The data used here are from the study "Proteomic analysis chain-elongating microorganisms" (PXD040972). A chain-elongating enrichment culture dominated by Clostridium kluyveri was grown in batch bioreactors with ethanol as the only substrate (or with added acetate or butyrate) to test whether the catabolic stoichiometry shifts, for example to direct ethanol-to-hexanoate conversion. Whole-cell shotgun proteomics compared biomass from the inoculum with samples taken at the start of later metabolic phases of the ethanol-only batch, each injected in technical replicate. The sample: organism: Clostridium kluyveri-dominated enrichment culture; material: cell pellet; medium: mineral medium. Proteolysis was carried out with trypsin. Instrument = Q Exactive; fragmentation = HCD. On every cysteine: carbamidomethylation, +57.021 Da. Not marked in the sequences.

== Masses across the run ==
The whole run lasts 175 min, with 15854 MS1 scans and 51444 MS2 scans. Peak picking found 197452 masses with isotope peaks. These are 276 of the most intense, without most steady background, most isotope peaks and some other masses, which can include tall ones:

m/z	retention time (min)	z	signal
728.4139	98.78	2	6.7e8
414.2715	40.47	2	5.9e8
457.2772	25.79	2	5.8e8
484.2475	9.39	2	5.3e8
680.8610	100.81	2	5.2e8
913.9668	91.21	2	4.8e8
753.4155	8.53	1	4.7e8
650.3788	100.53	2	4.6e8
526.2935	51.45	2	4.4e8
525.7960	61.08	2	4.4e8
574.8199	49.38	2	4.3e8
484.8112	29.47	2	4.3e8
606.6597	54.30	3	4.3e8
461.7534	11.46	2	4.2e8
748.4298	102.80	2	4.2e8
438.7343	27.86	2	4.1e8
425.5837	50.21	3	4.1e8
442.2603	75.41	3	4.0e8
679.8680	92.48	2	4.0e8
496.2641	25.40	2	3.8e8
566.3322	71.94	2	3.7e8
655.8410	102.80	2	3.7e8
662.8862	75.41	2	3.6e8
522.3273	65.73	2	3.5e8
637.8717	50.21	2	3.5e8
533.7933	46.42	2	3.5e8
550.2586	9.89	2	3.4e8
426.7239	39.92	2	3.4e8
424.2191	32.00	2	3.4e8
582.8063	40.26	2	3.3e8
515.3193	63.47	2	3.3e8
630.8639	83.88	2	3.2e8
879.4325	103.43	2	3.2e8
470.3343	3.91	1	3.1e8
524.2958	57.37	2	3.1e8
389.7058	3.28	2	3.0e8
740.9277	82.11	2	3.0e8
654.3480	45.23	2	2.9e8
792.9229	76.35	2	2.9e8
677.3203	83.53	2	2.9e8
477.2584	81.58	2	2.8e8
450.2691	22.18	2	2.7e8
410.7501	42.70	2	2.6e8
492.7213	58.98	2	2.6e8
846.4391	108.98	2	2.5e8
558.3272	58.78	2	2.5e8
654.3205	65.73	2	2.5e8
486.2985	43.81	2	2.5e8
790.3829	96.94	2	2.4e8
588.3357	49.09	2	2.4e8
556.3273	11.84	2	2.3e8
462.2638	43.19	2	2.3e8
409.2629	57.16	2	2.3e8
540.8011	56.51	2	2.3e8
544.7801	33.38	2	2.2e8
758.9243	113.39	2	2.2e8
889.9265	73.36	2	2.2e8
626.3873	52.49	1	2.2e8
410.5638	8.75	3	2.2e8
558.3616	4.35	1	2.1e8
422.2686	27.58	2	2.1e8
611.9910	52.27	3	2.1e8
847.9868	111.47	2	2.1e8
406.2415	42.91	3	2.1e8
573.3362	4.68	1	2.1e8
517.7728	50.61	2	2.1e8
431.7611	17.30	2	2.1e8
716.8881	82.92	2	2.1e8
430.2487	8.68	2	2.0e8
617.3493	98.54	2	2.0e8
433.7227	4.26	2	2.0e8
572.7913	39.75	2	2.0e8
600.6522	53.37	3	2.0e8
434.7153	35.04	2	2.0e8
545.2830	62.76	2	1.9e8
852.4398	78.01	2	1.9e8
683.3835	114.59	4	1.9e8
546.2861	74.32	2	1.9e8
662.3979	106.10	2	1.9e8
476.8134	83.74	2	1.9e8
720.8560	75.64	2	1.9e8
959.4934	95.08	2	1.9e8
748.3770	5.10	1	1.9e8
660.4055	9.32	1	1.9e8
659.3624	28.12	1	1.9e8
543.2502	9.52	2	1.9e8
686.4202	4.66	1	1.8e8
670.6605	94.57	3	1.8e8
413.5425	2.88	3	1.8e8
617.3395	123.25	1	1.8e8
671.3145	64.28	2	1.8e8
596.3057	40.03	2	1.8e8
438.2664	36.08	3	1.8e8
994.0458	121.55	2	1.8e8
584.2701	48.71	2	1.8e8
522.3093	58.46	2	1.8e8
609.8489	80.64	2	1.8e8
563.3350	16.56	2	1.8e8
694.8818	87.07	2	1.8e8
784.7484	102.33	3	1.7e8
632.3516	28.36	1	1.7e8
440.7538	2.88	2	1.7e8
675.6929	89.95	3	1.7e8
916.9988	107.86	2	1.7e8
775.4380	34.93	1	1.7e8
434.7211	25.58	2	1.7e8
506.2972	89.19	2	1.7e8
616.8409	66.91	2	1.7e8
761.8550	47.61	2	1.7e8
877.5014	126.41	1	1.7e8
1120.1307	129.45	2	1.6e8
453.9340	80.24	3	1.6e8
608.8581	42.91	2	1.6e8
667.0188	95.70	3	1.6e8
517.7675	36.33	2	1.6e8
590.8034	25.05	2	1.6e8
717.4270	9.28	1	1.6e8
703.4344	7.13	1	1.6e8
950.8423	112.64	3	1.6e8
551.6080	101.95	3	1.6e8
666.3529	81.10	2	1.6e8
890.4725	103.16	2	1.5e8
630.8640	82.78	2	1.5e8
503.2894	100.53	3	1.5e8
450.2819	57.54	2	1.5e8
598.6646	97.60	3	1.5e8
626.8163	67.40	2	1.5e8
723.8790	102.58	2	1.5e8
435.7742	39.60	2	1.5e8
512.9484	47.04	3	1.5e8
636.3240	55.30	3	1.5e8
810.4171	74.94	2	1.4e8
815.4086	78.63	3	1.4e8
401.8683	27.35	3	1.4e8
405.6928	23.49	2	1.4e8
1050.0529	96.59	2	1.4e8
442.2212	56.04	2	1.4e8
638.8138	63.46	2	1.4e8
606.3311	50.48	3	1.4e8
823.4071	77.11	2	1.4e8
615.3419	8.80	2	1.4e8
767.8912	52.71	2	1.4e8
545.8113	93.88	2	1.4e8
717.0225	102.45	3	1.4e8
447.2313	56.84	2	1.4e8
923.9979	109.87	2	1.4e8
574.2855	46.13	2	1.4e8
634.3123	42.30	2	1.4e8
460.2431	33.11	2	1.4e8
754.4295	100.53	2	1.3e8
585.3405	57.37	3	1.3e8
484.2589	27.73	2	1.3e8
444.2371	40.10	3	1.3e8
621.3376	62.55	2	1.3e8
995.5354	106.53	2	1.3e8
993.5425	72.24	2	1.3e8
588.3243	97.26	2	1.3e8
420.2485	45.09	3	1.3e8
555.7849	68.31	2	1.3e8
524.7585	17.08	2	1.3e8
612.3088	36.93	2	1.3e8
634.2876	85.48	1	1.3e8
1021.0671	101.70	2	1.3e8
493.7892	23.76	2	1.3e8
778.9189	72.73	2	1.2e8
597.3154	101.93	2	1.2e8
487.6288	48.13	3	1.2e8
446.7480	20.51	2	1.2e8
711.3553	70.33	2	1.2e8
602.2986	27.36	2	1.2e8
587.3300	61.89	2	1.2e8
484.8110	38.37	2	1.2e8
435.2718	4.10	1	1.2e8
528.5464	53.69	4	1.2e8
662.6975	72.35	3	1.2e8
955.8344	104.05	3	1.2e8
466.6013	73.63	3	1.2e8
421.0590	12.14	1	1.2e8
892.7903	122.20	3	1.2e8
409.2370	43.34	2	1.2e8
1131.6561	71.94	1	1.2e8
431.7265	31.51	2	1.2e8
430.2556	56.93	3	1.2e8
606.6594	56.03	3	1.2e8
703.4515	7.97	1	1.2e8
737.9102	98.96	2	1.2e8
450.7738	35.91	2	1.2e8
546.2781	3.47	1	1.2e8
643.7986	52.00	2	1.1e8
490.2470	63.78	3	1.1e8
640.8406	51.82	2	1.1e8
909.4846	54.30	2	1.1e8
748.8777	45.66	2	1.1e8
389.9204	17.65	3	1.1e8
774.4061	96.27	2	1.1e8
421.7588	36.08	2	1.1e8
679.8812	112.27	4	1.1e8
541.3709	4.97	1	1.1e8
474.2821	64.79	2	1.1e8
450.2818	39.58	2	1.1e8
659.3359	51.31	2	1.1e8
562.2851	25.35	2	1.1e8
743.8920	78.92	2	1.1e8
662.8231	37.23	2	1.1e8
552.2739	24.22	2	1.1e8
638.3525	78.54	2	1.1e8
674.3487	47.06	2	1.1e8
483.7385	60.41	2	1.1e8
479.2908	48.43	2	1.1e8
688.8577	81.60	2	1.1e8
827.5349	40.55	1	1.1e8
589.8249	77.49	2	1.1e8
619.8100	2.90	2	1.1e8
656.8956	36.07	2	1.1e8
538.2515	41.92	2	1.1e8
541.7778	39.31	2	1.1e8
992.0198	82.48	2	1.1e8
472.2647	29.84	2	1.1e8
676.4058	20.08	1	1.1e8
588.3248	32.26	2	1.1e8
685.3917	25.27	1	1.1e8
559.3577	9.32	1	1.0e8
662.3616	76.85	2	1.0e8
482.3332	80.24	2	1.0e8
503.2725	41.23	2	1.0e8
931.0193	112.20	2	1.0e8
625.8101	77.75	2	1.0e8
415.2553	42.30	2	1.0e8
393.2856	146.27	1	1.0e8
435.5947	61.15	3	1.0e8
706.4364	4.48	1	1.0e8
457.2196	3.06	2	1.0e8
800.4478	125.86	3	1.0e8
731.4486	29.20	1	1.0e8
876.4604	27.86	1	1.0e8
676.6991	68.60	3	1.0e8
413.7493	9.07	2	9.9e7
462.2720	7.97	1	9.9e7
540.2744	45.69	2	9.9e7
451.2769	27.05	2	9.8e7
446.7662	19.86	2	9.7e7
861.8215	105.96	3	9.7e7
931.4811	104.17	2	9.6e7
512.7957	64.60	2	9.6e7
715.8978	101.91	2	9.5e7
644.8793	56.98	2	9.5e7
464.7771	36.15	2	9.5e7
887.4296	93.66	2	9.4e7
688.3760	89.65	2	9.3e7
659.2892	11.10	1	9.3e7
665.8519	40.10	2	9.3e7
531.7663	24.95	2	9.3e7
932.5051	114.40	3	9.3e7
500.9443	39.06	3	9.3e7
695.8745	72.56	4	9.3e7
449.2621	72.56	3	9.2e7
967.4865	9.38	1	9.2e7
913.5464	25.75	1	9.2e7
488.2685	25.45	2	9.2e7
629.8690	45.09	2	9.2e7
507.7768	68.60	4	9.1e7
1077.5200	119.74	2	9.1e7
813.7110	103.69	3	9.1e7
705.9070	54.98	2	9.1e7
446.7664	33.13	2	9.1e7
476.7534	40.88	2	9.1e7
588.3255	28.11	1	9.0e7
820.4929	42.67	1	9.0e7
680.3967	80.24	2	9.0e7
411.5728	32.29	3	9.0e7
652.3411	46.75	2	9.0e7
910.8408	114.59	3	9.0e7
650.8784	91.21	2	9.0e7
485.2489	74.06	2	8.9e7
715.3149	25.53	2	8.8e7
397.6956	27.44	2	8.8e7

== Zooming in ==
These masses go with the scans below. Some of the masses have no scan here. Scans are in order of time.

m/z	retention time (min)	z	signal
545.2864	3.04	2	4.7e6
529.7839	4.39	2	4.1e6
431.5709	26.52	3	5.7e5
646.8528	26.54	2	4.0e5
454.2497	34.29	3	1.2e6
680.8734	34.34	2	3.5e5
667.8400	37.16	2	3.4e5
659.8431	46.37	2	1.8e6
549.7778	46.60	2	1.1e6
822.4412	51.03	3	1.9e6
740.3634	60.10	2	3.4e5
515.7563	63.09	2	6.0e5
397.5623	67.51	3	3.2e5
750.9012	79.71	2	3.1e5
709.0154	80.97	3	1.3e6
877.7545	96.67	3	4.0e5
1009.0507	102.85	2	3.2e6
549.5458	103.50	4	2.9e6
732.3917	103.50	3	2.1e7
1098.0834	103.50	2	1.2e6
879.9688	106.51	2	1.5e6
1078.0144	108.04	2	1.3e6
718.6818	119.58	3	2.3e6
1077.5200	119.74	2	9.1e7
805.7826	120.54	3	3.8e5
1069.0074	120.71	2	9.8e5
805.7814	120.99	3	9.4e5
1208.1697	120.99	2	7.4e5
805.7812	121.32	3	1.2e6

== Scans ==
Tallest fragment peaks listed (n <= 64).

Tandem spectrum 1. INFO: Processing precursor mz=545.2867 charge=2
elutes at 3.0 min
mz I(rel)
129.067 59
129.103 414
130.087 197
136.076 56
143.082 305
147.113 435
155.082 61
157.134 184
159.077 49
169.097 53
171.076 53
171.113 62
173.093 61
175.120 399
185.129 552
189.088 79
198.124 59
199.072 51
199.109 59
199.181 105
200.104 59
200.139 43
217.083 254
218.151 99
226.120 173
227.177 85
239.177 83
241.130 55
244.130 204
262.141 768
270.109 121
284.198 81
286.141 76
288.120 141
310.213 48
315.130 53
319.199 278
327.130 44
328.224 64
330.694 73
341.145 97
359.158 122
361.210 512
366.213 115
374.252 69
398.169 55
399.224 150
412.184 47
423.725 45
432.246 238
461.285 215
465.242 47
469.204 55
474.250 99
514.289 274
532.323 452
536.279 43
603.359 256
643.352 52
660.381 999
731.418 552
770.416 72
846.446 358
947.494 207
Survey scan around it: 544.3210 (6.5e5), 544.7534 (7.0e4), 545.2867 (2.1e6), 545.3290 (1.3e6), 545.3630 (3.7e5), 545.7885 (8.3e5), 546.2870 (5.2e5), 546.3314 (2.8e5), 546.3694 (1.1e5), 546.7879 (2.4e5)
Peptide call: AATDAGAASAKR
Probability: 99%
Assignments: 129.067 is AG internal, 143.082 is b2, 155.082 is AT-H2O internal, 159.077 is AS internal, 173.093 is AT internal, 175.120 is y1, 189.088 is TD-CO internal, 199.072 is TD-H2O internal, 200.104 is AGA internal, 200.139 is AK internal, 217.083 is TD internal, 226.120 is b3-H2O, 244.130 is b3, 270.109 is ATD-H2O internal, 288.120 is ATD internal, 315.130 is DAGA internal, 330.694 is y7^2, 341.145 is b4-H2O, 359.158 is b4, 366.213 is y8^2, 374.252 is y3, 412.184 is b5-H2O, 423.725 is y9^2, 461.285 is y4, 465.242 is y10-H2O^2, 469.204 is b6-H2O, 474.250 is y10^2, 532.323 is y5, 536.279 is precursor-H2O^2, 603.359 is y6, 643.352 is y7-NH3, 660.381 is y7, 731.418 is y8, 846.446 is y9, 947.494 is y10

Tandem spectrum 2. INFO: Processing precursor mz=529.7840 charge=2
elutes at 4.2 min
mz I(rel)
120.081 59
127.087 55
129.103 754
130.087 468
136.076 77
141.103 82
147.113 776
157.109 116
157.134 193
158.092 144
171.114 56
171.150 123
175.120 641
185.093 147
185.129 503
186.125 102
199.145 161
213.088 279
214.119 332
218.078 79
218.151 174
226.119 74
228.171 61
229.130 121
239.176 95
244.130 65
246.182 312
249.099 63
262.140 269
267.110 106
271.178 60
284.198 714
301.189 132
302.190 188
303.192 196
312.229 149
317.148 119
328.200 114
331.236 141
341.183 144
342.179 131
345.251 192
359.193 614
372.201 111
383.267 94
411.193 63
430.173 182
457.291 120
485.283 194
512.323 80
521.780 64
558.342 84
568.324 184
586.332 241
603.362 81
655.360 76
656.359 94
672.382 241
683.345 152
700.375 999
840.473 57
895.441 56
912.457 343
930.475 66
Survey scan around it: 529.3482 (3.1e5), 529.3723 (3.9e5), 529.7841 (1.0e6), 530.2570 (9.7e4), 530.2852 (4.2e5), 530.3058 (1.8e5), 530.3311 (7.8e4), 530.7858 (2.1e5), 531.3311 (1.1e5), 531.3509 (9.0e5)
Peptide call: RQSITNPDK
Probability: 99%
Assignments: 129.103 is y1-H2O, 130.087 is y1-NH3, 147.113 is y1, 244.130 is y2-H2O, 262.140 is y2, 341.183 is y3-H2O, 342.179 is b6-NH3^2, 359.193 is y3, 372.201 is b3, 457.291 is a4, 485.283 is b4, 568.324 is b5-H2O, 586.332 is b5, 672.382 is a6, 683.345 is b6-NH3, 700.375 is b6, 912.457 is b8

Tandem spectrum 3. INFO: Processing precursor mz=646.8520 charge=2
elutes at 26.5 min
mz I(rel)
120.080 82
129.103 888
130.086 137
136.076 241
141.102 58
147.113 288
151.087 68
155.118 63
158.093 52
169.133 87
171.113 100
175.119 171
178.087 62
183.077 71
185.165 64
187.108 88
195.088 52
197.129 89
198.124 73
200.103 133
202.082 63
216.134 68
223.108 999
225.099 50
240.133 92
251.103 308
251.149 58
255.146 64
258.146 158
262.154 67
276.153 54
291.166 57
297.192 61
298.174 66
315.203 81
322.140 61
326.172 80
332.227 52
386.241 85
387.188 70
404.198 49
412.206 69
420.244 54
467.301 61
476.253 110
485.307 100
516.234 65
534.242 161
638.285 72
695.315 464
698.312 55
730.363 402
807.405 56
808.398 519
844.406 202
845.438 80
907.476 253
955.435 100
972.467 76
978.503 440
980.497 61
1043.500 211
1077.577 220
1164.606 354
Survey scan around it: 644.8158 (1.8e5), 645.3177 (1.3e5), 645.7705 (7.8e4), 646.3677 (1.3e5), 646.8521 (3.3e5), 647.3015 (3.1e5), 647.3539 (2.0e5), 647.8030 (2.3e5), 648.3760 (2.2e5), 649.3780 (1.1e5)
Peptide call: KSVAVLGSGTMSR
Probability: 99%
Assignments: 158.093 is y1-NH3, 175.119 is y1, 198.124 is b2-H2O, 202.082 is GSG internal, 216.134 is b2, 240.133 is SVA-H2O internal, 258.146 is SVA internal, 262.154 is y2, 297.192 is b3-H2O, 298.174 is b3-NH3, 315.203 is b3, 386.241 is b4, 467.301 is b5-H2O, 485.307 is b5, 534.242 is y5-NH3, 638.285 is y6, 695.315 is y7, 808.398 is y8, 907.476 is y9, 978.503 is y10, 1077.577 is y11, 1164.606 is y12

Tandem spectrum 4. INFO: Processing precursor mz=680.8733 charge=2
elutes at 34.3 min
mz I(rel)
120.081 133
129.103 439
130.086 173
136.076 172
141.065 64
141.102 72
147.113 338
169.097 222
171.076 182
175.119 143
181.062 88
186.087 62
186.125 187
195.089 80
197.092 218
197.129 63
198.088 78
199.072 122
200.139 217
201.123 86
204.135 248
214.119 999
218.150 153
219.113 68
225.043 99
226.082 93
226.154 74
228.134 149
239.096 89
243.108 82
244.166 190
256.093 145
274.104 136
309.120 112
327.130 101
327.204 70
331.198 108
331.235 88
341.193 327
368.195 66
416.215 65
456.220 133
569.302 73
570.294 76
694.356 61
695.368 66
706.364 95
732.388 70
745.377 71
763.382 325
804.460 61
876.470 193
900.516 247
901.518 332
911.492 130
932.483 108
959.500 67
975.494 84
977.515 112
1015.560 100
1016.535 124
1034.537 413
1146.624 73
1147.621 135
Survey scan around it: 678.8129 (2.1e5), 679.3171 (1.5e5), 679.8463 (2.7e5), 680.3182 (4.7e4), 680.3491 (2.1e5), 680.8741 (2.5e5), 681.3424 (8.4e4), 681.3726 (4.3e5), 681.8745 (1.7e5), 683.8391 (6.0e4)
Peptide call: VNIGTIGHIDHGK
Probability: 99%
Assignments: 129.103 is y1-H2O, 130.086 is y1-NH3, 147.113 is y1, 186.125 is a2, 195.089 is GH internal, 197.092 is b2-NH3, 200.139 is NI-CO internal, 204.135 is y2, 214.119 is b2, 228.134 is NI internal, 327.204 is b3, 341.193 is y3, 456.220 is y4, 569.302 is y5, 706.364 is y6, 745.377 is y7-H2O, 763.382 is y7, 876.470 is y8, 959.500 is y9-H2O, 977.515 is y9, 1016.535 is y10-H2O, 1034.537 is y10, 1147.621 is y11

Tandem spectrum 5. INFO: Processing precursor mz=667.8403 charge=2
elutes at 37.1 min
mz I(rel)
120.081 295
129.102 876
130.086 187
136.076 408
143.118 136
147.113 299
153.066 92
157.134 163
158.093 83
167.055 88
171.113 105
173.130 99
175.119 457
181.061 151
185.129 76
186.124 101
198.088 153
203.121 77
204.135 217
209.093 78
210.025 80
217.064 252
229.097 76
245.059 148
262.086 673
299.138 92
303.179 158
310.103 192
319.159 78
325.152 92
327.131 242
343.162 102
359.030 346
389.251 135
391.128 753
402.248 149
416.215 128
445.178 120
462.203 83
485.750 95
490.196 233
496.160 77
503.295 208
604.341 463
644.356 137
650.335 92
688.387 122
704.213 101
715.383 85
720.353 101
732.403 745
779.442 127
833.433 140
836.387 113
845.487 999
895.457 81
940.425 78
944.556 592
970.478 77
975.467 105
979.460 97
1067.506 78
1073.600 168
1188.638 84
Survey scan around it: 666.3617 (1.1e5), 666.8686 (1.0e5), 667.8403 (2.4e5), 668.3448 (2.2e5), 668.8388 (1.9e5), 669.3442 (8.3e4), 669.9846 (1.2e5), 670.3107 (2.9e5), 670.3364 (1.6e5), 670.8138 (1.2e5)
Peptide call: M[+15.9949]NEVIQTTVAGR
Probability: 99%
Assignments: 143.118 is VA-CO internal, 158.093 is y1-NH3, 171.113 is VA internal, 175.119 is y1, 198.088 is b2-CH4SO, 245.059 is b2-NH3, 262.086 is b2, 303.179 is y3, 325.152 is NEV-H2O internal, 327.131 is b3-CH4SO, 343.162 is NEV internal, 391.128 is b3, 402.248 is y4, 462.203 is a4, 490.196 is b4, 503.295 is y5, 604.341 is y6, 715.383 is y7-NH3, 732.403 is y7, 845.487 is y8, 944.556 is y9, 1073.600 is y10

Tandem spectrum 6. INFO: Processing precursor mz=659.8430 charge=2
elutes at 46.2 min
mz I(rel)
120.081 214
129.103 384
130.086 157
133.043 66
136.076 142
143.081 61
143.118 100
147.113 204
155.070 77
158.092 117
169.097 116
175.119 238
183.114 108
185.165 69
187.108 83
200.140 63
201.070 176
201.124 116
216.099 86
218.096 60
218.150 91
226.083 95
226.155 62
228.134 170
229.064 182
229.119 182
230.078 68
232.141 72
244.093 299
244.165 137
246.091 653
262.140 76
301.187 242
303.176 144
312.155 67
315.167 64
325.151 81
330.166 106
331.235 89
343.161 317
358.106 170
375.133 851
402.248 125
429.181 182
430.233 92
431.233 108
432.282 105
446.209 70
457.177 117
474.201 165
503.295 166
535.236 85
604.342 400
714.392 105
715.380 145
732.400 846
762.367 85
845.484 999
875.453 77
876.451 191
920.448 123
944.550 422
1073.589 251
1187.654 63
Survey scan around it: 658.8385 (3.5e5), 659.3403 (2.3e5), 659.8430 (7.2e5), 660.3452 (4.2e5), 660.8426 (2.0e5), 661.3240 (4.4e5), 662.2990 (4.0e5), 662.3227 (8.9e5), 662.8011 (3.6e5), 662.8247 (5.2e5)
Compared with scan 5, the neutral mass is about 15.99 Da lighter. The peaks in common include scan 5's y3, y4, y5, y6, y7, y8, y9 and y10. Moved by the same mass: scan 5's b2 to 246.091, b3 to 375.133, b4 to 474.201.
Peptide call: MNEVIQTTVAGR
Probability: 99%
Assignments: 158.092 is y1-NH3, 175.119 is y1, 183.114 is TV-H2O internal, 201.124 is TV internal, 216.099 is NE-CO internal, 218.096 is a2, 226.083 is NE-H2O internal, 228.134 is VAG internal, 229.064 is b2-NH3, 229.119 is EV internal, 232.141 is y2, 244.093 is NE internal, 246.091 is b2, 303.176 is y3, 325.151 is NEV-H2O internal, 343.161 is NEV internal, 358.106 is b3-NH3, 375.133 is b3, 402.248 is y4, 430.233 is QTTV internal, 446.209 is a4, 457.177 is b4-NH3, 474.201 is b4, 503.295 is y5, 604.342 is y6, 714.392 is y7-H2O, 715.380 is y7-NH3, 732.400 is y7, 845.484 is y8, 944.550 is y9, 1073.589 is y10, 1187.654 is y11

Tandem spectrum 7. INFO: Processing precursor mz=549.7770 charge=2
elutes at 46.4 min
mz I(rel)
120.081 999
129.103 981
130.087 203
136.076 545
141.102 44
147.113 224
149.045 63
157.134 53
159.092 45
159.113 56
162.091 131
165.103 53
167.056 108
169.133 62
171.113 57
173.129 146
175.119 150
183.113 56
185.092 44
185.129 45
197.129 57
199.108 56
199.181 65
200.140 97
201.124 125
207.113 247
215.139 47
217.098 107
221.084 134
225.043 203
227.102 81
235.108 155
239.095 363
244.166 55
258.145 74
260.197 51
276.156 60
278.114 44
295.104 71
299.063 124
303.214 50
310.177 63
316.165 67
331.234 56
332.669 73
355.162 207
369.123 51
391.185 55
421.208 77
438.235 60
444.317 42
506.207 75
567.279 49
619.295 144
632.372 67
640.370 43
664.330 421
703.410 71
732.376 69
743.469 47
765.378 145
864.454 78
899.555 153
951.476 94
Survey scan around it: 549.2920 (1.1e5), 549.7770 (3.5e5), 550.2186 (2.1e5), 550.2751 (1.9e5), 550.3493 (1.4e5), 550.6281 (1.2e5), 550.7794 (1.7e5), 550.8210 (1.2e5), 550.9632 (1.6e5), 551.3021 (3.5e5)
Peptide call: FSVTPEQYK
Probability: 99%
Assignments: 120.081 is imm. F, 129.103 is y1-H2O, 130.087 is y1-NH3, 136.076 is imm. Y, 147.113 is y1, 171.113 is TP-CO internal, 173.129 is VT-CO internal, 183.113 is VT-H2O internal, 199.108 is TP internal, 201.124 is VT internal, 207.113 is a2, 217.098 is b2-H2O, 227.102 is PE internal, 235.108 is b2, 310.177 is y2, 316.165 is b3-H2O, 332.669 is y5^2, 355.162 is PEQ internal, 421.208 is y3-NH3, 438.235 is y3, 567.279 is y4, 664.330 is y5, 765.378 is y6, 864.454 is y7, 951.476 is y8

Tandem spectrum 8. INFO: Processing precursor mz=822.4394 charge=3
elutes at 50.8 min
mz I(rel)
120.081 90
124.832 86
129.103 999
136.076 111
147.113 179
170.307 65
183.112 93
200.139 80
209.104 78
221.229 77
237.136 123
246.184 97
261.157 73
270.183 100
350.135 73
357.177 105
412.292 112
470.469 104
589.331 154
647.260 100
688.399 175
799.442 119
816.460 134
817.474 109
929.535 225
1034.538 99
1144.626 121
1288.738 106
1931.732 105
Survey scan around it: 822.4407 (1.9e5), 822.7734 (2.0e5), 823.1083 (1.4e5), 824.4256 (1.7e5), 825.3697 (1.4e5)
Peptide call: no peptide assigned
Several fragments fit a peptide of similar m/z: KLGIVYNTSETNSQIQVENAKK (3+), giving 147.113 is y1, 412.292 is b4, 589.331 is y5, 688.399 is y6, 816.460 is y7, 929.535 is y8, 1144.626 is y10

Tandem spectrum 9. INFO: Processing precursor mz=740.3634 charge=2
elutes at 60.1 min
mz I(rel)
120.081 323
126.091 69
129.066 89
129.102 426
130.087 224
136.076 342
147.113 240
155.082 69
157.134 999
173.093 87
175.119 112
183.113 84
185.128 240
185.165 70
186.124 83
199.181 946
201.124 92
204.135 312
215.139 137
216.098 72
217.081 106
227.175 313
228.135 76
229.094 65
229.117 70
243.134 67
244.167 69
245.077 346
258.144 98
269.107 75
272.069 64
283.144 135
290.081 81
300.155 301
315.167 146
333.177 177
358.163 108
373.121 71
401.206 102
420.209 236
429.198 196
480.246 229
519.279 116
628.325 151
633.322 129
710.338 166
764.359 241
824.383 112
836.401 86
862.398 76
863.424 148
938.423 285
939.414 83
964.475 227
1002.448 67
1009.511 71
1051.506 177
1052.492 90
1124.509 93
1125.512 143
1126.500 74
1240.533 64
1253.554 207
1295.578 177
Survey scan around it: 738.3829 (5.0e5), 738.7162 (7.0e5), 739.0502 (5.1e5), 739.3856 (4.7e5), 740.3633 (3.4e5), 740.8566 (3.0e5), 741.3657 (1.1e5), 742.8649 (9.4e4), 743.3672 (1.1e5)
Peptide call: LIECTVMNVSGEK
Probability: 99%
Assignments: 129.102 is y1-H2O, 130.087 is y1-NH3, 147.113 is y1, 199.181 is a2, 227.175 is b2, 258.144 is y2-H2O, 315.167 is y3-H2O, 333.177 is y3, 420.209 is y4, 519.279 is y5, 633.322 is y6, 764.359 is y7, 863.424 is y8, 964.475 is y9, 1124.509 is y10, 1253.554 is y11

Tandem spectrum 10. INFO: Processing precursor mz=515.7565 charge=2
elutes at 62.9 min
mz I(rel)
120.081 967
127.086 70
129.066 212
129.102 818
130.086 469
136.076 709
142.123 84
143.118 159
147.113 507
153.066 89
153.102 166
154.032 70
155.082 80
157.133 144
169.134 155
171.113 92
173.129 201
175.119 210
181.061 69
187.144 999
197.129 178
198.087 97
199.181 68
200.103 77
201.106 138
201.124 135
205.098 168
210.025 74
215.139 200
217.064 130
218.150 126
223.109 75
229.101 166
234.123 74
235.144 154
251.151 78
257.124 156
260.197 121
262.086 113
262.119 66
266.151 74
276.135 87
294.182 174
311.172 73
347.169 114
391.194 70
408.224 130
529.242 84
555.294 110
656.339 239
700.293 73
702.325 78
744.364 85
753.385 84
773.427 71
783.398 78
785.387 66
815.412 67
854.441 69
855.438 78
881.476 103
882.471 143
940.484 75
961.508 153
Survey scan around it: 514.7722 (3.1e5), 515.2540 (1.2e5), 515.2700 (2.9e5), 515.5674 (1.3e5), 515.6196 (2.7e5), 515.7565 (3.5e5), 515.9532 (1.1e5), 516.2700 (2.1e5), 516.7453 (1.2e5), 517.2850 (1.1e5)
Peptide call: M[+15.9949]NITFNFK
Probability: 99%
Assignments: 120.081 is imm. F, 129.102 is y1-H2O, 130.086 is y1-NH3, 147.113 is y1, 198.087 is b2-CH4SO, 262.086 is b2, 294.182 is y2, 311.172 is b3-CH4SO, 391.194 is y3-NH3, 408.224 is y3, 555.294 is y4, 656.339 is y5

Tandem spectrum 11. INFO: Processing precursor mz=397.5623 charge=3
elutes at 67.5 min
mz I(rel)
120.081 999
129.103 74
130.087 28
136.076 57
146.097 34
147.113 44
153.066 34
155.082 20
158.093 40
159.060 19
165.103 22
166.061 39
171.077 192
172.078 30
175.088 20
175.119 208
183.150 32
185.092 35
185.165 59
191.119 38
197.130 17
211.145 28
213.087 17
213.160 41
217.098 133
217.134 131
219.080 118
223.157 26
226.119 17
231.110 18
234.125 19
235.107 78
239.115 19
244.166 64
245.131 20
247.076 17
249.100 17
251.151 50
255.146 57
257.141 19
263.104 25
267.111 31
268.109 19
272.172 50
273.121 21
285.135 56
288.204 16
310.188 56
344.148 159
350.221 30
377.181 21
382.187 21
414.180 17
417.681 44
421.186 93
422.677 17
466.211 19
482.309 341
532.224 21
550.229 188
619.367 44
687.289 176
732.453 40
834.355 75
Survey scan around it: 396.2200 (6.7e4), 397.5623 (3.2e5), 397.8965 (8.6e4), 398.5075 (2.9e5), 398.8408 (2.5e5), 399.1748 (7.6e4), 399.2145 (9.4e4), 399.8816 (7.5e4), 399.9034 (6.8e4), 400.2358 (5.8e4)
Peptide call: DMIVLHPLPR
Probability: 99%
Assignments: 158.093 is y1-NH3, 175.119 is y1, 219.080 is a2, 247.076 is b2, 255.146 is y2-NH3, 272.172 is y2, 310.188 is y5^2, 350.221 is VLH internal, 482.309 is y4, 619.367 is y5, 732.453 is y6

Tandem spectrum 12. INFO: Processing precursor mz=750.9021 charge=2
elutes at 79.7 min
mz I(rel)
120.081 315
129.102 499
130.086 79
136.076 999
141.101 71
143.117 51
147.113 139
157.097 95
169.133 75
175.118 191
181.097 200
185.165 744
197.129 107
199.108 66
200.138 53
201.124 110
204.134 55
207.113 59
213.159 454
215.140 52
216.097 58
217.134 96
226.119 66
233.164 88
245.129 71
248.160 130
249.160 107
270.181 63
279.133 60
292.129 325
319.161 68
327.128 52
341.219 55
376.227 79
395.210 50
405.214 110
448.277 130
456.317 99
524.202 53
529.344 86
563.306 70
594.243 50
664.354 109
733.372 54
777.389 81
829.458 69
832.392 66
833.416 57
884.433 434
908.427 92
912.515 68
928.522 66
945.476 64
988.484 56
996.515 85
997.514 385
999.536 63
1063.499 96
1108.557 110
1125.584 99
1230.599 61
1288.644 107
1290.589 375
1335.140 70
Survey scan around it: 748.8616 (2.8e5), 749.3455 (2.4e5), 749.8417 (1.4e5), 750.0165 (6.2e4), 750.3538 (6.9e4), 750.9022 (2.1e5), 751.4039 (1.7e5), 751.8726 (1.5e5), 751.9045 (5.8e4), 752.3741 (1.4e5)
Peptide call: VLYQLGYTDSITK
Probability: 99%
Assignments: 129.102 is y1-H2O, 130.086 is y1-NH3, 136.076 is imm. Y, 147.113 is y1, 185.165 is a2, 197.129 is IT-H2O internal, 201.124 is SI internal, 213.159 is b2, 215.140 is IT internal, 248.160 is y2, 292.129 is YQ internal, 376.227 is b3, 405.214 is LYQ internal, 448.277 is y4, 563.306 is y5, 664.354 is y6, 884.433 is y8, 997.514 is y9, 1108.557 is y10-NH3, 1125.584 is y10, 1288.644 is y11

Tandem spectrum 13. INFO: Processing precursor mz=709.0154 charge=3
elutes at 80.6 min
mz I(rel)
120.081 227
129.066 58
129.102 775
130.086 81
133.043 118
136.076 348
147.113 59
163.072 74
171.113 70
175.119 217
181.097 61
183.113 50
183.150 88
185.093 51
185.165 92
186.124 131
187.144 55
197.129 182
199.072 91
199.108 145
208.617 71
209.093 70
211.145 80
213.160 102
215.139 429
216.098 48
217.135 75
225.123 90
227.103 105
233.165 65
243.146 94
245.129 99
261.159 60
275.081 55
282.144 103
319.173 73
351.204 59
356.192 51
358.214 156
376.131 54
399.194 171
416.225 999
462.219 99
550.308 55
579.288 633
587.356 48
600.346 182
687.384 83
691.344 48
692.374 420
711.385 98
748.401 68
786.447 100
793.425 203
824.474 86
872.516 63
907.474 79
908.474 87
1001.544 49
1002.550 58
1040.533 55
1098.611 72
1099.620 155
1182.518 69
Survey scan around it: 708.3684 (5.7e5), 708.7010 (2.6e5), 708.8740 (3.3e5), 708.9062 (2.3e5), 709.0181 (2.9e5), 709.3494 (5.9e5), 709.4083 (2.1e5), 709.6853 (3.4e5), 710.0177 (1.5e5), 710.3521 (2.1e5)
Peptide call: ELGGKPFLTDCNTLYPGSR
Probability: 90%
Assignments: 120.081 is imm. F, 133.043 is imm. C(cam), 136.076 is imm. Y, 171.113 is LG internal, 175.119 is y1, 186.124 is GK internal, 208.617 is y4^2, 215.139 is a2, 216.098 is NT internal, 217.135 is PF-CO internal, 225.123 is b2-H2O, 233.165 is FL-CO internal, 243.146 is GGK internal, 245.129 is PF internal, 261.159 is FL internal, 275.081 is CN internal, 282.144 is b3-H2O, 319.173 is y3, 356.192 is b7-H2O^2, 358.214 is PFL internal, 376.131 is CNT internal, 416.225 is y4, 579.288 is y5, 692.374 is y6, 711.385 is b7-H2O, 793.425 is y7, 824.474 is b8-H2O, 1040.533 is b10-H2O, 1182.518 is y10

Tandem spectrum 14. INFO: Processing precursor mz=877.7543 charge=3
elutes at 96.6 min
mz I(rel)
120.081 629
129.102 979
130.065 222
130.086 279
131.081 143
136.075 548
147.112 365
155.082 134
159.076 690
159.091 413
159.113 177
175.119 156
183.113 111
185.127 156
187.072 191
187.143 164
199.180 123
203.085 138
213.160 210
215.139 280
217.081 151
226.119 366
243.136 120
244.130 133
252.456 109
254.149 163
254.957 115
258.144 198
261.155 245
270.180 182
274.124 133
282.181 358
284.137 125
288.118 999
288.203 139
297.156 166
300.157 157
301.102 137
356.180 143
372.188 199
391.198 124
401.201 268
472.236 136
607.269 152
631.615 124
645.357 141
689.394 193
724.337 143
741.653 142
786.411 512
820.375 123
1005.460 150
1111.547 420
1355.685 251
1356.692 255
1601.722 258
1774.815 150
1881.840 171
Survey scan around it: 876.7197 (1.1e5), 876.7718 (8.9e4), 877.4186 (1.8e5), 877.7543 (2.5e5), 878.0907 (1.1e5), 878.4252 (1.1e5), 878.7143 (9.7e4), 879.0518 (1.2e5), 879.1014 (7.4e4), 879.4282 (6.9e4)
Peptide call: TGEILAMANKPDYDPNNPWIENK picked at isotope +1
Probability: 70%
Lower-ranked matches: TGEILAMAN[+0.9840]KPDYDPNNPWIENK (confidence 20%)
Assignments (first sequence): 129.102 is y1-H2O, 130.086 is y1-NH3, 131.081 is y2^2, 136.075 is imm. Y, 147.112 is y1, 159.076 is b2, 159.091 is imm. W, 243.136 is y4-H2O^2, 244.130 is y2-NH3, 261.155 is y2, 288.118 is b3, 372.188 is y3-H2O, 401.201 is b4, 786.411 is y6, 1111.547 is y9, 1601.722 is y13

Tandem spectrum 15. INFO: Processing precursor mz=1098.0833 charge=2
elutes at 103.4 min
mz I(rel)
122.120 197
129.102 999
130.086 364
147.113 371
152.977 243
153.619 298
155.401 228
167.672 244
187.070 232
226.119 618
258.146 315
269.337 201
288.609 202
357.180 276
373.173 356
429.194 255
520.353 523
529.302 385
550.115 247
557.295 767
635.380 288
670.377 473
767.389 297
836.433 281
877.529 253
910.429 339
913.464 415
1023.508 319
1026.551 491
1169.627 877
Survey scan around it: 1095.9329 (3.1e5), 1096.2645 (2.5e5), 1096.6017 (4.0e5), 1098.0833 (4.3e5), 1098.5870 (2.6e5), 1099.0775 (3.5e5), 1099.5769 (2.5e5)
Peptide call: KEDALLNEIYENKDFLIK
Probability: 99%
Assignments: 129.102 is y1-H2O, 130.086 is y1-NH3, 147.113 is y1, 187.070 is DA internal, 258.146 is b2, 357.180 is LNE internal, 373.173 is b3, 520.353 is y4, 529.302 is a5, 557.295 is b5, 635.380 is y5, 670.377 is b6, 767.389 is b7-NH3, 877.529 is y7, 913.464 is b8, 1026.551 is b9, 1169.627 is y9

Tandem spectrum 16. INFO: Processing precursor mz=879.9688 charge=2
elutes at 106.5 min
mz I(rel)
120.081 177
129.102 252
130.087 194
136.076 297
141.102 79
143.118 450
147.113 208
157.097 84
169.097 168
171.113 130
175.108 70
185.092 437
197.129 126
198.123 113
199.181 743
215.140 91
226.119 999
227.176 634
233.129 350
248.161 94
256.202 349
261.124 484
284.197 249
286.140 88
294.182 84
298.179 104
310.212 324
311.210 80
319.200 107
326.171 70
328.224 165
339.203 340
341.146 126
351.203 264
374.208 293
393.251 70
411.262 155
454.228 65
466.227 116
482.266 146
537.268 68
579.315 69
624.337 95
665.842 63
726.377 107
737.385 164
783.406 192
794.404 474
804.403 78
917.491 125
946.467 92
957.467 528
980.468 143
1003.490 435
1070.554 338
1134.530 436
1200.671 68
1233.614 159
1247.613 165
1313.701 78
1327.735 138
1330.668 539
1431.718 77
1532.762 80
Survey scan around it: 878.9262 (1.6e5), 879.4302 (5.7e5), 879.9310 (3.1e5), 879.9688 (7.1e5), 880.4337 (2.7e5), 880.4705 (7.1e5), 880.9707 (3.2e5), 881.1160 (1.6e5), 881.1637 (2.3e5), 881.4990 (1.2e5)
Peptide call: ILTTPYLYGGTLDGFK
Probability: 99%
Assignments: 120.081 is imm. F, 129.102 is y1-H2O, 130.087 is y1-NH3, 136.076 is imm. Y, 147.113 is y1, 197.129 is LT-H2O internal, 199.181 is a2, 215.140 is LT internal, 227.176 is b2, 233.129 is PY-CO internal, 261.124 is PY internal, 286.140 is LDG internal, 294.182 is y2, 310.212 is b3-H2O, 328.224 is b3, 351.203 is y3, 374.208 is PYL internal, 411.262 is b4-H2O, 466.227 is y4, 537.268 is PYLY internal, 579.315 is y5, 665.842 is y12^2, 737.385 is y7, 794.404 is y8, 957.467 is y9, 1070.554 is y10, 1233.614 is y11, 1330.668 is y12, 1431.718 is y13, 1532.762 is y14

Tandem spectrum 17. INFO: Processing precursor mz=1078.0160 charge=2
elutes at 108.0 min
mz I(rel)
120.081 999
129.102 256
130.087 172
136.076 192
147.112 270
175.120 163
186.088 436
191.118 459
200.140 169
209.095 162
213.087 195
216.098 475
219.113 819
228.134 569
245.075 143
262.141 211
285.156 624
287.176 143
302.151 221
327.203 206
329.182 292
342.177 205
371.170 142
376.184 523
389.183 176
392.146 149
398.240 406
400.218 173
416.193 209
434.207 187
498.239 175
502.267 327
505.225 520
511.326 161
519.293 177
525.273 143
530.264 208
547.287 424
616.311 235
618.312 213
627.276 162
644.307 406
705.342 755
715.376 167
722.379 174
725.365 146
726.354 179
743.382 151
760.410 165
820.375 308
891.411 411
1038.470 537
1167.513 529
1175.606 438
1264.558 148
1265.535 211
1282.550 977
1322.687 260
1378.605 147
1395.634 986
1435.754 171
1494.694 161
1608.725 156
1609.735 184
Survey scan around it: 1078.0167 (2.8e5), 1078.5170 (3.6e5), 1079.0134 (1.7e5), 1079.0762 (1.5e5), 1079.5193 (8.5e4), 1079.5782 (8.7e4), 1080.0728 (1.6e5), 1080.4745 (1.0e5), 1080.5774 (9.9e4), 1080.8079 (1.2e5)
Peptide call: FATNLNVLN[+0.9840]EFADSLENDK
Probability: 99%
Assignments: 120.081 is imm. F, 129.102 is y1-H2O, 130.087 is y1-NH3, 147.112 is y1, 191.118 is a2, 200.140 is NL-CO internal, 216.098 is TN internal, 219.113 is b2, 228.134 is NL internal, 245.075 is N[+0.9840]E internal, 262.141 is y2, 302.151 is b3-H2O, 327.203 is LNV internal, 329.182 is TNL internal, 342.177 is NLN internal, 376.184 is y3, 392.146 is N[+0.9840]EF internal, 400.218 is ATNL internal, 416.193 is b4-H2O, 434.207 is b4, 505.225 is y4, 519.293 is a5, 530.264 is b5-NH3, 547.287 is b5, 618.312 is y5, 644.307 is b6-NH3, 705.342 is y6, 743.382 is b7-NH3, 760.410 is b7, 820.375 is y7, 891.411 is y8, 1038.470 is y9, 1167.513 is y10, 1265.535 is y11-NH3, 1282.550 is y11, 1378.605 is y12-NH3, 1395.634 is y12, 1494.694 is y13, 1608.725 is y14, 1609.735 is y14 M+1

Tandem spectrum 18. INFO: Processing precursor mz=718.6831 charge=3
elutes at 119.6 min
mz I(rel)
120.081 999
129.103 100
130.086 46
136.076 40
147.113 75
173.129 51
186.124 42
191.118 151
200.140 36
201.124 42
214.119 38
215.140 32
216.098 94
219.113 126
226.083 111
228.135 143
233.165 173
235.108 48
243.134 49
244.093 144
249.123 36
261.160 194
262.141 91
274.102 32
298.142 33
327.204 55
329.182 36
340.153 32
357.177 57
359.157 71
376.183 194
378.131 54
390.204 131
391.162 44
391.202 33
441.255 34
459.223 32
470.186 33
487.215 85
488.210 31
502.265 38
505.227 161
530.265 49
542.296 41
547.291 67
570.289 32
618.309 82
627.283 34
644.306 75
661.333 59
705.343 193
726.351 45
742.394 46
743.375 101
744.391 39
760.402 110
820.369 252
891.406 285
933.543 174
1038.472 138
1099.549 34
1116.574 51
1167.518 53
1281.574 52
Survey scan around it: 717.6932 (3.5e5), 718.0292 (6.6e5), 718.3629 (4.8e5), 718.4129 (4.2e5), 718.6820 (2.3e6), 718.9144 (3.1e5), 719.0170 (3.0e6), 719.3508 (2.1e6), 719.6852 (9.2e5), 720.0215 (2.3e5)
Relative to scan 17, this peptide measures about 0.99 Da lighter. Shared peaks include that scan's y3, y4, y5, y6, y7, y8, y9 and y10. Moved by the same mass: that scan's y11 to 1281.574.
Peptide call: FATNLNVLNEFADSLENDK
Probability: 99%
Assignments: 120.081 is imm. F, 129.103 is y1-H2O, 130.086 is y1-NH3, 147.113 is y1, 173.129 is SL-CO internal, 186.124 is NV-CO internal, 191.118 is a2, 200.140 is NL-CO internal, 201.124 is SL internal, 214.119 is NV internal, 215.140 is LE-CO internal, 216.098 is TN internal, 219.113 is b2, 226.083 is NE-H2O internal, 228.135 is NL internal, 243.134 is LE internal, 244.093 is NE internal, 262.141 is y2, 274.102 is ADS internal, 327.204 is LNV internal, 329.182 is TNL internal, 357.177 is LNE internal, 359.157 is y3-NH3, 376.183 is y3, 391.162 is NEF internal, 487.215 is y4-H2O, 505.227 is y4, 530.265 is b5-NH3, 547.291 is b5, 618.309 is y5, 644.306 is b6-NH3, 661.333 is b6, 705.343 is y6, 742.394 is b7-H2O, 743.375 is b7-NH3, 760.402 is b7, 820.369 is y7, 891.406 is y8, 1038.472 is y9, 1099.549 is b10-NH3, 1116.574 is b10, 1167.518 is y10, 1281.574 is y11

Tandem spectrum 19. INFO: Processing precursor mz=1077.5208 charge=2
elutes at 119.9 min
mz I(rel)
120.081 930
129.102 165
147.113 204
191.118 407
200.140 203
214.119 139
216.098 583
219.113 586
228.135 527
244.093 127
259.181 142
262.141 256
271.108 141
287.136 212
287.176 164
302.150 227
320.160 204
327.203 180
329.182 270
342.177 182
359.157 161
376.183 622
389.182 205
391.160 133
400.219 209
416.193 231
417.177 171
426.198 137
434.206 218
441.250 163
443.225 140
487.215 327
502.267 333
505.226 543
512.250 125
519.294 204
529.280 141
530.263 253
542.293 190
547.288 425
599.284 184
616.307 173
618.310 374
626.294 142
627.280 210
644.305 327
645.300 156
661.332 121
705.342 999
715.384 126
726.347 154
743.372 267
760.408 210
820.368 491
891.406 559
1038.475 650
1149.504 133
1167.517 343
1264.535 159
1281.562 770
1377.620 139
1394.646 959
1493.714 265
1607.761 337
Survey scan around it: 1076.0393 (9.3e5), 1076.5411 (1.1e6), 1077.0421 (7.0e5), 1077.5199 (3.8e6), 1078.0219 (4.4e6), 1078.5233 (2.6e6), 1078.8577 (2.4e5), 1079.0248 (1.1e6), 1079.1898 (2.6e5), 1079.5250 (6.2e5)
The same neutral mass as scan 18, at another charge and at about the same time. Recurring here: that scan's y4, y5, y6, y7, y8, y9, y10 and y11.
Peptide call: FATNLNVLNEFADSLENDK
Probability: 99%
Assignments: 120.081 is imm. F, 129.102 is y1-H2O, 147.113 is y1, 191.118 is a2, 200.140 is NL-CO internal, 214.119 is NV internal, 216.098 is TN internal, 219.113 is b2, 228.135 is NL internal, 244.093 is NE internal, 262.141 is y2, 287.136 is ATN internal, 302.150 is b3-H2O, 320.160 is b3, 327.203 is LNV internal, 329.182 is TNL internal, 342.177 is NLN internal, 359.157 is y3-NH3, 376.183 is y3, 391.160 is NEF internal, 400.219 is ATNL internal, 416.193 is b4-H2O, 417.177 is b4-NH3, 434.206 is b4, 443.225 is TNLN internal, 487.215 is y4-H2O, 505.226 is y4, 519.294 is a5, 529.280 is b5-H2O, 530.263 is b5-NH3, 547.288 is b5, 618.310 is y5, 644.305 is b6-NH3, 661.332 is b6, 705.342 is y6, 743.372 is b7-NH3, 820.368 is y7, 891.406 is y8, 1038.475 is y9, 1149.504 is y10-H2O, 1167.517 is y10, 1264.535 is y11-NH3, 1281.562 is y11, 1377.620 is y12-NH3, 1394.646 is y12, 1493.714 is y13, 1607.761 is y14

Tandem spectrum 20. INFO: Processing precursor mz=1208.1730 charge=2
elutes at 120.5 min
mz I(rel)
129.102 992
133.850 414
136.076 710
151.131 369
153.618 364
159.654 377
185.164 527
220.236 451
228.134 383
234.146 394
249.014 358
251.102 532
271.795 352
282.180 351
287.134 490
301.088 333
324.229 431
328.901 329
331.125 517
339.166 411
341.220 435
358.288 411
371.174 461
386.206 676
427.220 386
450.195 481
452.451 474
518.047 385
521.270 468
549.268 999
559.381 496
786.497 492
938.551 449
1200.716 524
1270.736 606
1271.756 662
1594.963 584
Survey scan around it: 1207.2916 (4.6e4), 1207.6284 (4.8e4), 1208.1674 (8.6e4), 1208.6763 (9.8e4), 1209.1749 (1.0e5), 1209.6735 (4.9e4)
Peptide call: YSAQVICPIIAGGDAIGAVIIVSK
Probability: 90%
Assignments: 129.102 is y1-H2O, 136.076 is imm. Y, 228.134 is GAV internal, 234.146 is y2, 251.102 is b2, 287.134 is SAQ internal, 324.229 is PII internal, 341.220 is QVI internal, 371.174 is ICP internal, 386.206 is SAQV internal, 450.195 is b4, 521.270 is a5, 549.268 is b5, 559.381 is y5, 786.497 is y8, 1270.736 is y14

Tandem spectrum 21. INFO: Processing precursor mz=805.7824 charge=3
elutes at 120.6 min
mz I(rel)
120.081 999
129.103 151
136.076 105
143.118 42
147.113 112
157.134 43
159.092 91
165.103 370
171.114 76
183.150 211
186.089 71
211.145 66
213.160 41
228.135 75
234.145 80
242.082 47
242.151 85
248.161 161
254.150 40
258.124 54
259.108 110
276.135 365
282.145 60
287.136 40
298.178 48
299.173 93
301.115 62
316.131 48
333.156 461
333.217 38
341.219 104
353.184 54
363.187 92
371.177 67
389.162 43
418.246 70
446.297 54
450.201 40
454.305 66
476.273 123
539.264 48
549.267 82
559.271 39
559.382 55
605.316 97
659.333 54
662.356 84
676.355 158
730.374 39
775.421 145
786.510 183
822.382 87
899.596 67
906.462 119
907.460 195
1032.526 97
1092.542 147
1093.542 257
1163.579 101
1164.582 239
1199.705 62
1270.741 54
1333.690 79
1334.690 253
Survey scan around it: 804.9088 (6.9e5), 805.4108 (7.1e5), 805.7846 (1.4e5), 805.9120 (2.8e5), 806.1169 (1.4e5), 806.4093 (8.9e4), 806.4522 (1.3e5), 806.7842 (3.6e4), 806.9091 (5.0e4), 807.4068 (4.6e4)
Same neutral mass as scan 20, in a different charge state and at about the same time. Shared peaks include scan 20's b4, b5, y2, y5, y8 and y14.
Peptide call: YSAQVICPIIAGGDAIGAVIIVSK
Probability: 99%
Assignments: 129.103 is y1-H2O, 136.076 is imm. Y, 147.113 is y1, 234.145 is y2, 333.217 is y3, 446.297 is y4, 450.201 is b4, 549.267 is b5, 559.382 is y5, 662.356 is b6, 786.510 is y8, 822.382 is b7, 899.596 is y9, 1032.526 is b9, 1199.705 is y13, 1270.741 is y14
Apparently also in the isolation window: FQGLAWMVAELDTK (2+), giving 248.161 is y2, 276.135 is b2, 333.156 is b3, 363.187 is y3, 476.273 is y4, 605.316 is y5, 676.355 is y6, 775.421 is y7, 906.462 is y8, 1092.542 is y9, 1163.579 is y10, 1333.690 is y12

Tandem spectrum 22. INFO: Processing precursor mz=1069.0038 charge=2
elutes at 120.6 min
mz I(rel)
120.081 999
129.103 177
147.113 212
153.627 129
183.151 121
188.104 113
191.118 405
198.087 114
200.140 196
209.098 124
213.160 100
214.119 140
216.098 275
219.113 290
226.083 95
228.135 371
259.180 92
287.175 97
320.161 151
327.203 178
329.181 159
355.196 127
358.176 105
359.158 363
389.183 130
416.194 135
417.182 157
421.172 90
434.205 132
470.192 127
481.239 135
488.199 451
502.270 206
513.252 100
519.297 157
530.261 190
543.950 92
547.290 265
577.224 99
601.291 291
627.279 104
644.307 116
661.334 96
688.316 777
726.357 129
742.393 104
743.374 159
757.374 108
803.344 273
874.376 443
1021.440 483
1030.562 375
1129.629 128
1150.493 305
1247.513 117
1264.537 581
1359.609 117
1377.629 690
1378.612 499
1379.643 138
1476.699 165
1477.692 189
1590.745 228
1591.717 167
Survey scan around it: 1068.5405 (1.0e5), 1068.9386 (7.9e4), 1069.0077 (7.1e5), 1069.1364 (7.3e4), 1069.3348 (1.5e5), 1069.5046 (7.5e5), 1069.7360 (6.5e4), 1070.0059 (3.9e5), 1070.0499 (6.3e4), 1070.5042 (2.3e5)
Compared with scan 19, the neutral mass is about 17.03 Da lighter. Shared peaks include scan 19's b2, b3, b4, b5, b6 and y1. Shifted by that mass: that scan's y3 to 359.158, y4 to 488.199, y6 to 688.316, y7 to 803.344, y8 to 874.376.
Peptide call: FATNLNVLNEFADSLEN[-17.0265]DK
Probability: 75%
Lower-ranked matches: something else (confidence 25%)
Assignments: 120.081 is imm. F, 129.103 is y1-H2O, 147.113 is y1, 188.104 is TN-CO internal, 191.118 is a2, 198.087 is TN-H2O internal, 200.140 is NL-CO internal, 213.160 is VL internal, 214.119 is NV internal, 216.098 is TN internal, 219.113 is b2, 228.135 is NL internal, 320.161 is b3, 327.203 is LNV internal, 329.181 is TNL internal, 359.158 is y3, 416.194 is b4-H2O, 417.182 is b4-NH3, 421.172 is FADS internal, 434.205 is b4, 470.192 is y4-H2O, 488.199 is y4, 519.297 is a5, 530.261 is b5-NH3, 547.290 is b5, 601.291 is y5, 644.307 is b6-NH3, 661.334 is b6, 688.316 is y6, 742.393 is b7-H2O, 743.374 is b7-NH3, 803.344 is y7, 874.376 is y8, 1021.440 is y9, 1150.493 is y10, 1247.513 is y11-NH3, 1264.537 is y11, 1359.609 is y12-H2O, 1377.629 is y12, 1476.699 is y13, 1477.692 is y13 M+1, 1590.745 is y14

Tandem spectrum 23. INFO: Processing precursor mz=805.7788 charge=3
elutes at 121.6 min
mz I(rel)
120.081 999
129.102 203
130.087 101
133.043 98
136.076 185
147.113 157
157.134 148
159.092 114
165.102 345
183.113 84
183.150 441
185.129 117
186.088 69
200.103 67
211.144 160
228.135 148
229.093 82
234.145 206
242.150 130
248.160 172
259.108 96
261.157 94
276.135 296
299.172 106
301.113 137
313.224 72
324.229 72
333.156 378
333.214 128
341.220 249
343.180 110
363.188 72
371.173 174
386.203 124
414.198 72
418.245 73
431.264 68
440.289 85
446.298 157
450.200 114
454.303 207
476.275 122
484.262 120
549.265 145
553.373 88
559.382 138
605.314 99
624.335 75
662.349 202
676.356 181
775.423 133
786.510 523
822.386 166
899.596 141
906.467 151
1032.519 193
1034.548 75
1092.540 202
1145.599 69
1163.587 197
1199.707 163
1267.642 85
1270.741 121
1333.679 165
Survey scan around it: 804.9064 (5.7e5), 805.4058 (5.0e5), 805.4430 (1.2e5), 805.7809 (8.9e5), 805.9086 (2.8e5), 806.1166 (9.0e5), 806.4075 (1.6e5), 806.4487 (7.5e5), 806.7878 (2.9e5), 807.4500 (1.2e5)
Same precursor as scan 21. Recurring here: that scan's y2, y3, y4, y5, y8, y9, y13 and y14.
Peptide call: YSAQVICPIIAGGDAIGAVIIVSK
Probability: 99%
Assignments: 129.102 is y1-H2O, 130.087 is y1-NH3, 133.043 is imm. C(cam), 136.076 is imm. Y, 147.113 is y1, 186.088 is AGG internal, 228.135 is GAV internal, 234.145 is y2, 242.150 is IAG internal, 299.172 is AQV internal, 301.113 is AGGD internal, 324.229 is PII internal, 333.214 is y3, 341.220 is QVI internal, 371.173 is ICP internal, 386.203 is SAQV internal, 446.298 is y4, 450.200 is b4, 484.262 is ICPI internal, 549.265 is b5, 559.382 is y5, 662.349 is b6, 786.510 is y8, 822.386 is b7, 899.596 is y9, 1032.519 is b9, 1145.599 is b10, 1199.707 is y13, 1270.741 is y14

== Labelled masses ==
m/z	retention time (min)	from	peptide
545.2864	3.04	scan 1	AATDAGAASAKR
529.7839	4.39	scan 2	RQSITNPDK
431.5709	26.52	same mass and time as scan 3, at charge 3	KSVAVLGSGTMSR
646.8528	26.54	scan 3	KSVAVLGSGTMSR
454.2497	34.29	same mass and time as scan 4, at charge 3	VNIGTIGHIDHGK
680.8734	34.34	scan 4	VNIGTIGHIDHGK
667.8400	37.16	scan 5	M[+15.9949]NEVIQTTVAGR
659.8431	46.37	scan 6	MNEVIQTTVAGR
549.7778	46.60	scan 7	FSVTPEQYK
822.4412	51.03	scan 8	not assigned
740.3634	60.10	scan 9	LIECTVMNVSGEK
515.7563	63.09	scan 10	M[+15.9949]NITFNFK
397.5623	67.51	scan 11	DMIVLHPLPR
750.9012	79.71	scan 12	VLYQLGYTDSITK
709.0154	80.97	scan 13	ELGGKPFLTDCNTLYPGSR
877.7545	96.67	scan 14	TGEILAMANKPDYDPNNPWIENK picked at isotope +1 (uncertain)
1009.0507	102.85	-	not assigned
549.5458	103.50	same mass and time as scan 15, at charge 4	KEDALLNEIYENKDFLIK
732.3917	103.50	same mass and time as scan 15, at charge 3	KEDALLNEIYENKDFLIK
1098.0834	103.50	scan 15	KEDALLNEIYENKDFLIK
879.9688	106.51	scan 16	ILTTPYLYGGTLDGFK
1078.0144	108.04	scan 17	FATNLNVLN[+0.9840]EFADSLENDK
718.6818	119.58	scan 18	FATNLNVLNEFADSLENDK
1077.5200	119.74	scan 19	FATNLNVLNEFADSLENDK
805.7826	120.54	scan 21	YSAQVICPIIAGGDAIGAVIIVSK
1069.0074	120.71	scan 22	FATNLNVLNEFADSLEN[-17.0265]DK (uncertain)
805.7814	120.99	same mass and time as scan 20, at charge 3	YSAQVICPIIAGGDAIGAVIIVSK
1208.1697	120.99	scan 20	YSAQVICPIIAGGDAIGAVIIVSK
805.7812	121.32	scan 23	YSAQVICPIIAGGDAIGAVIIVSK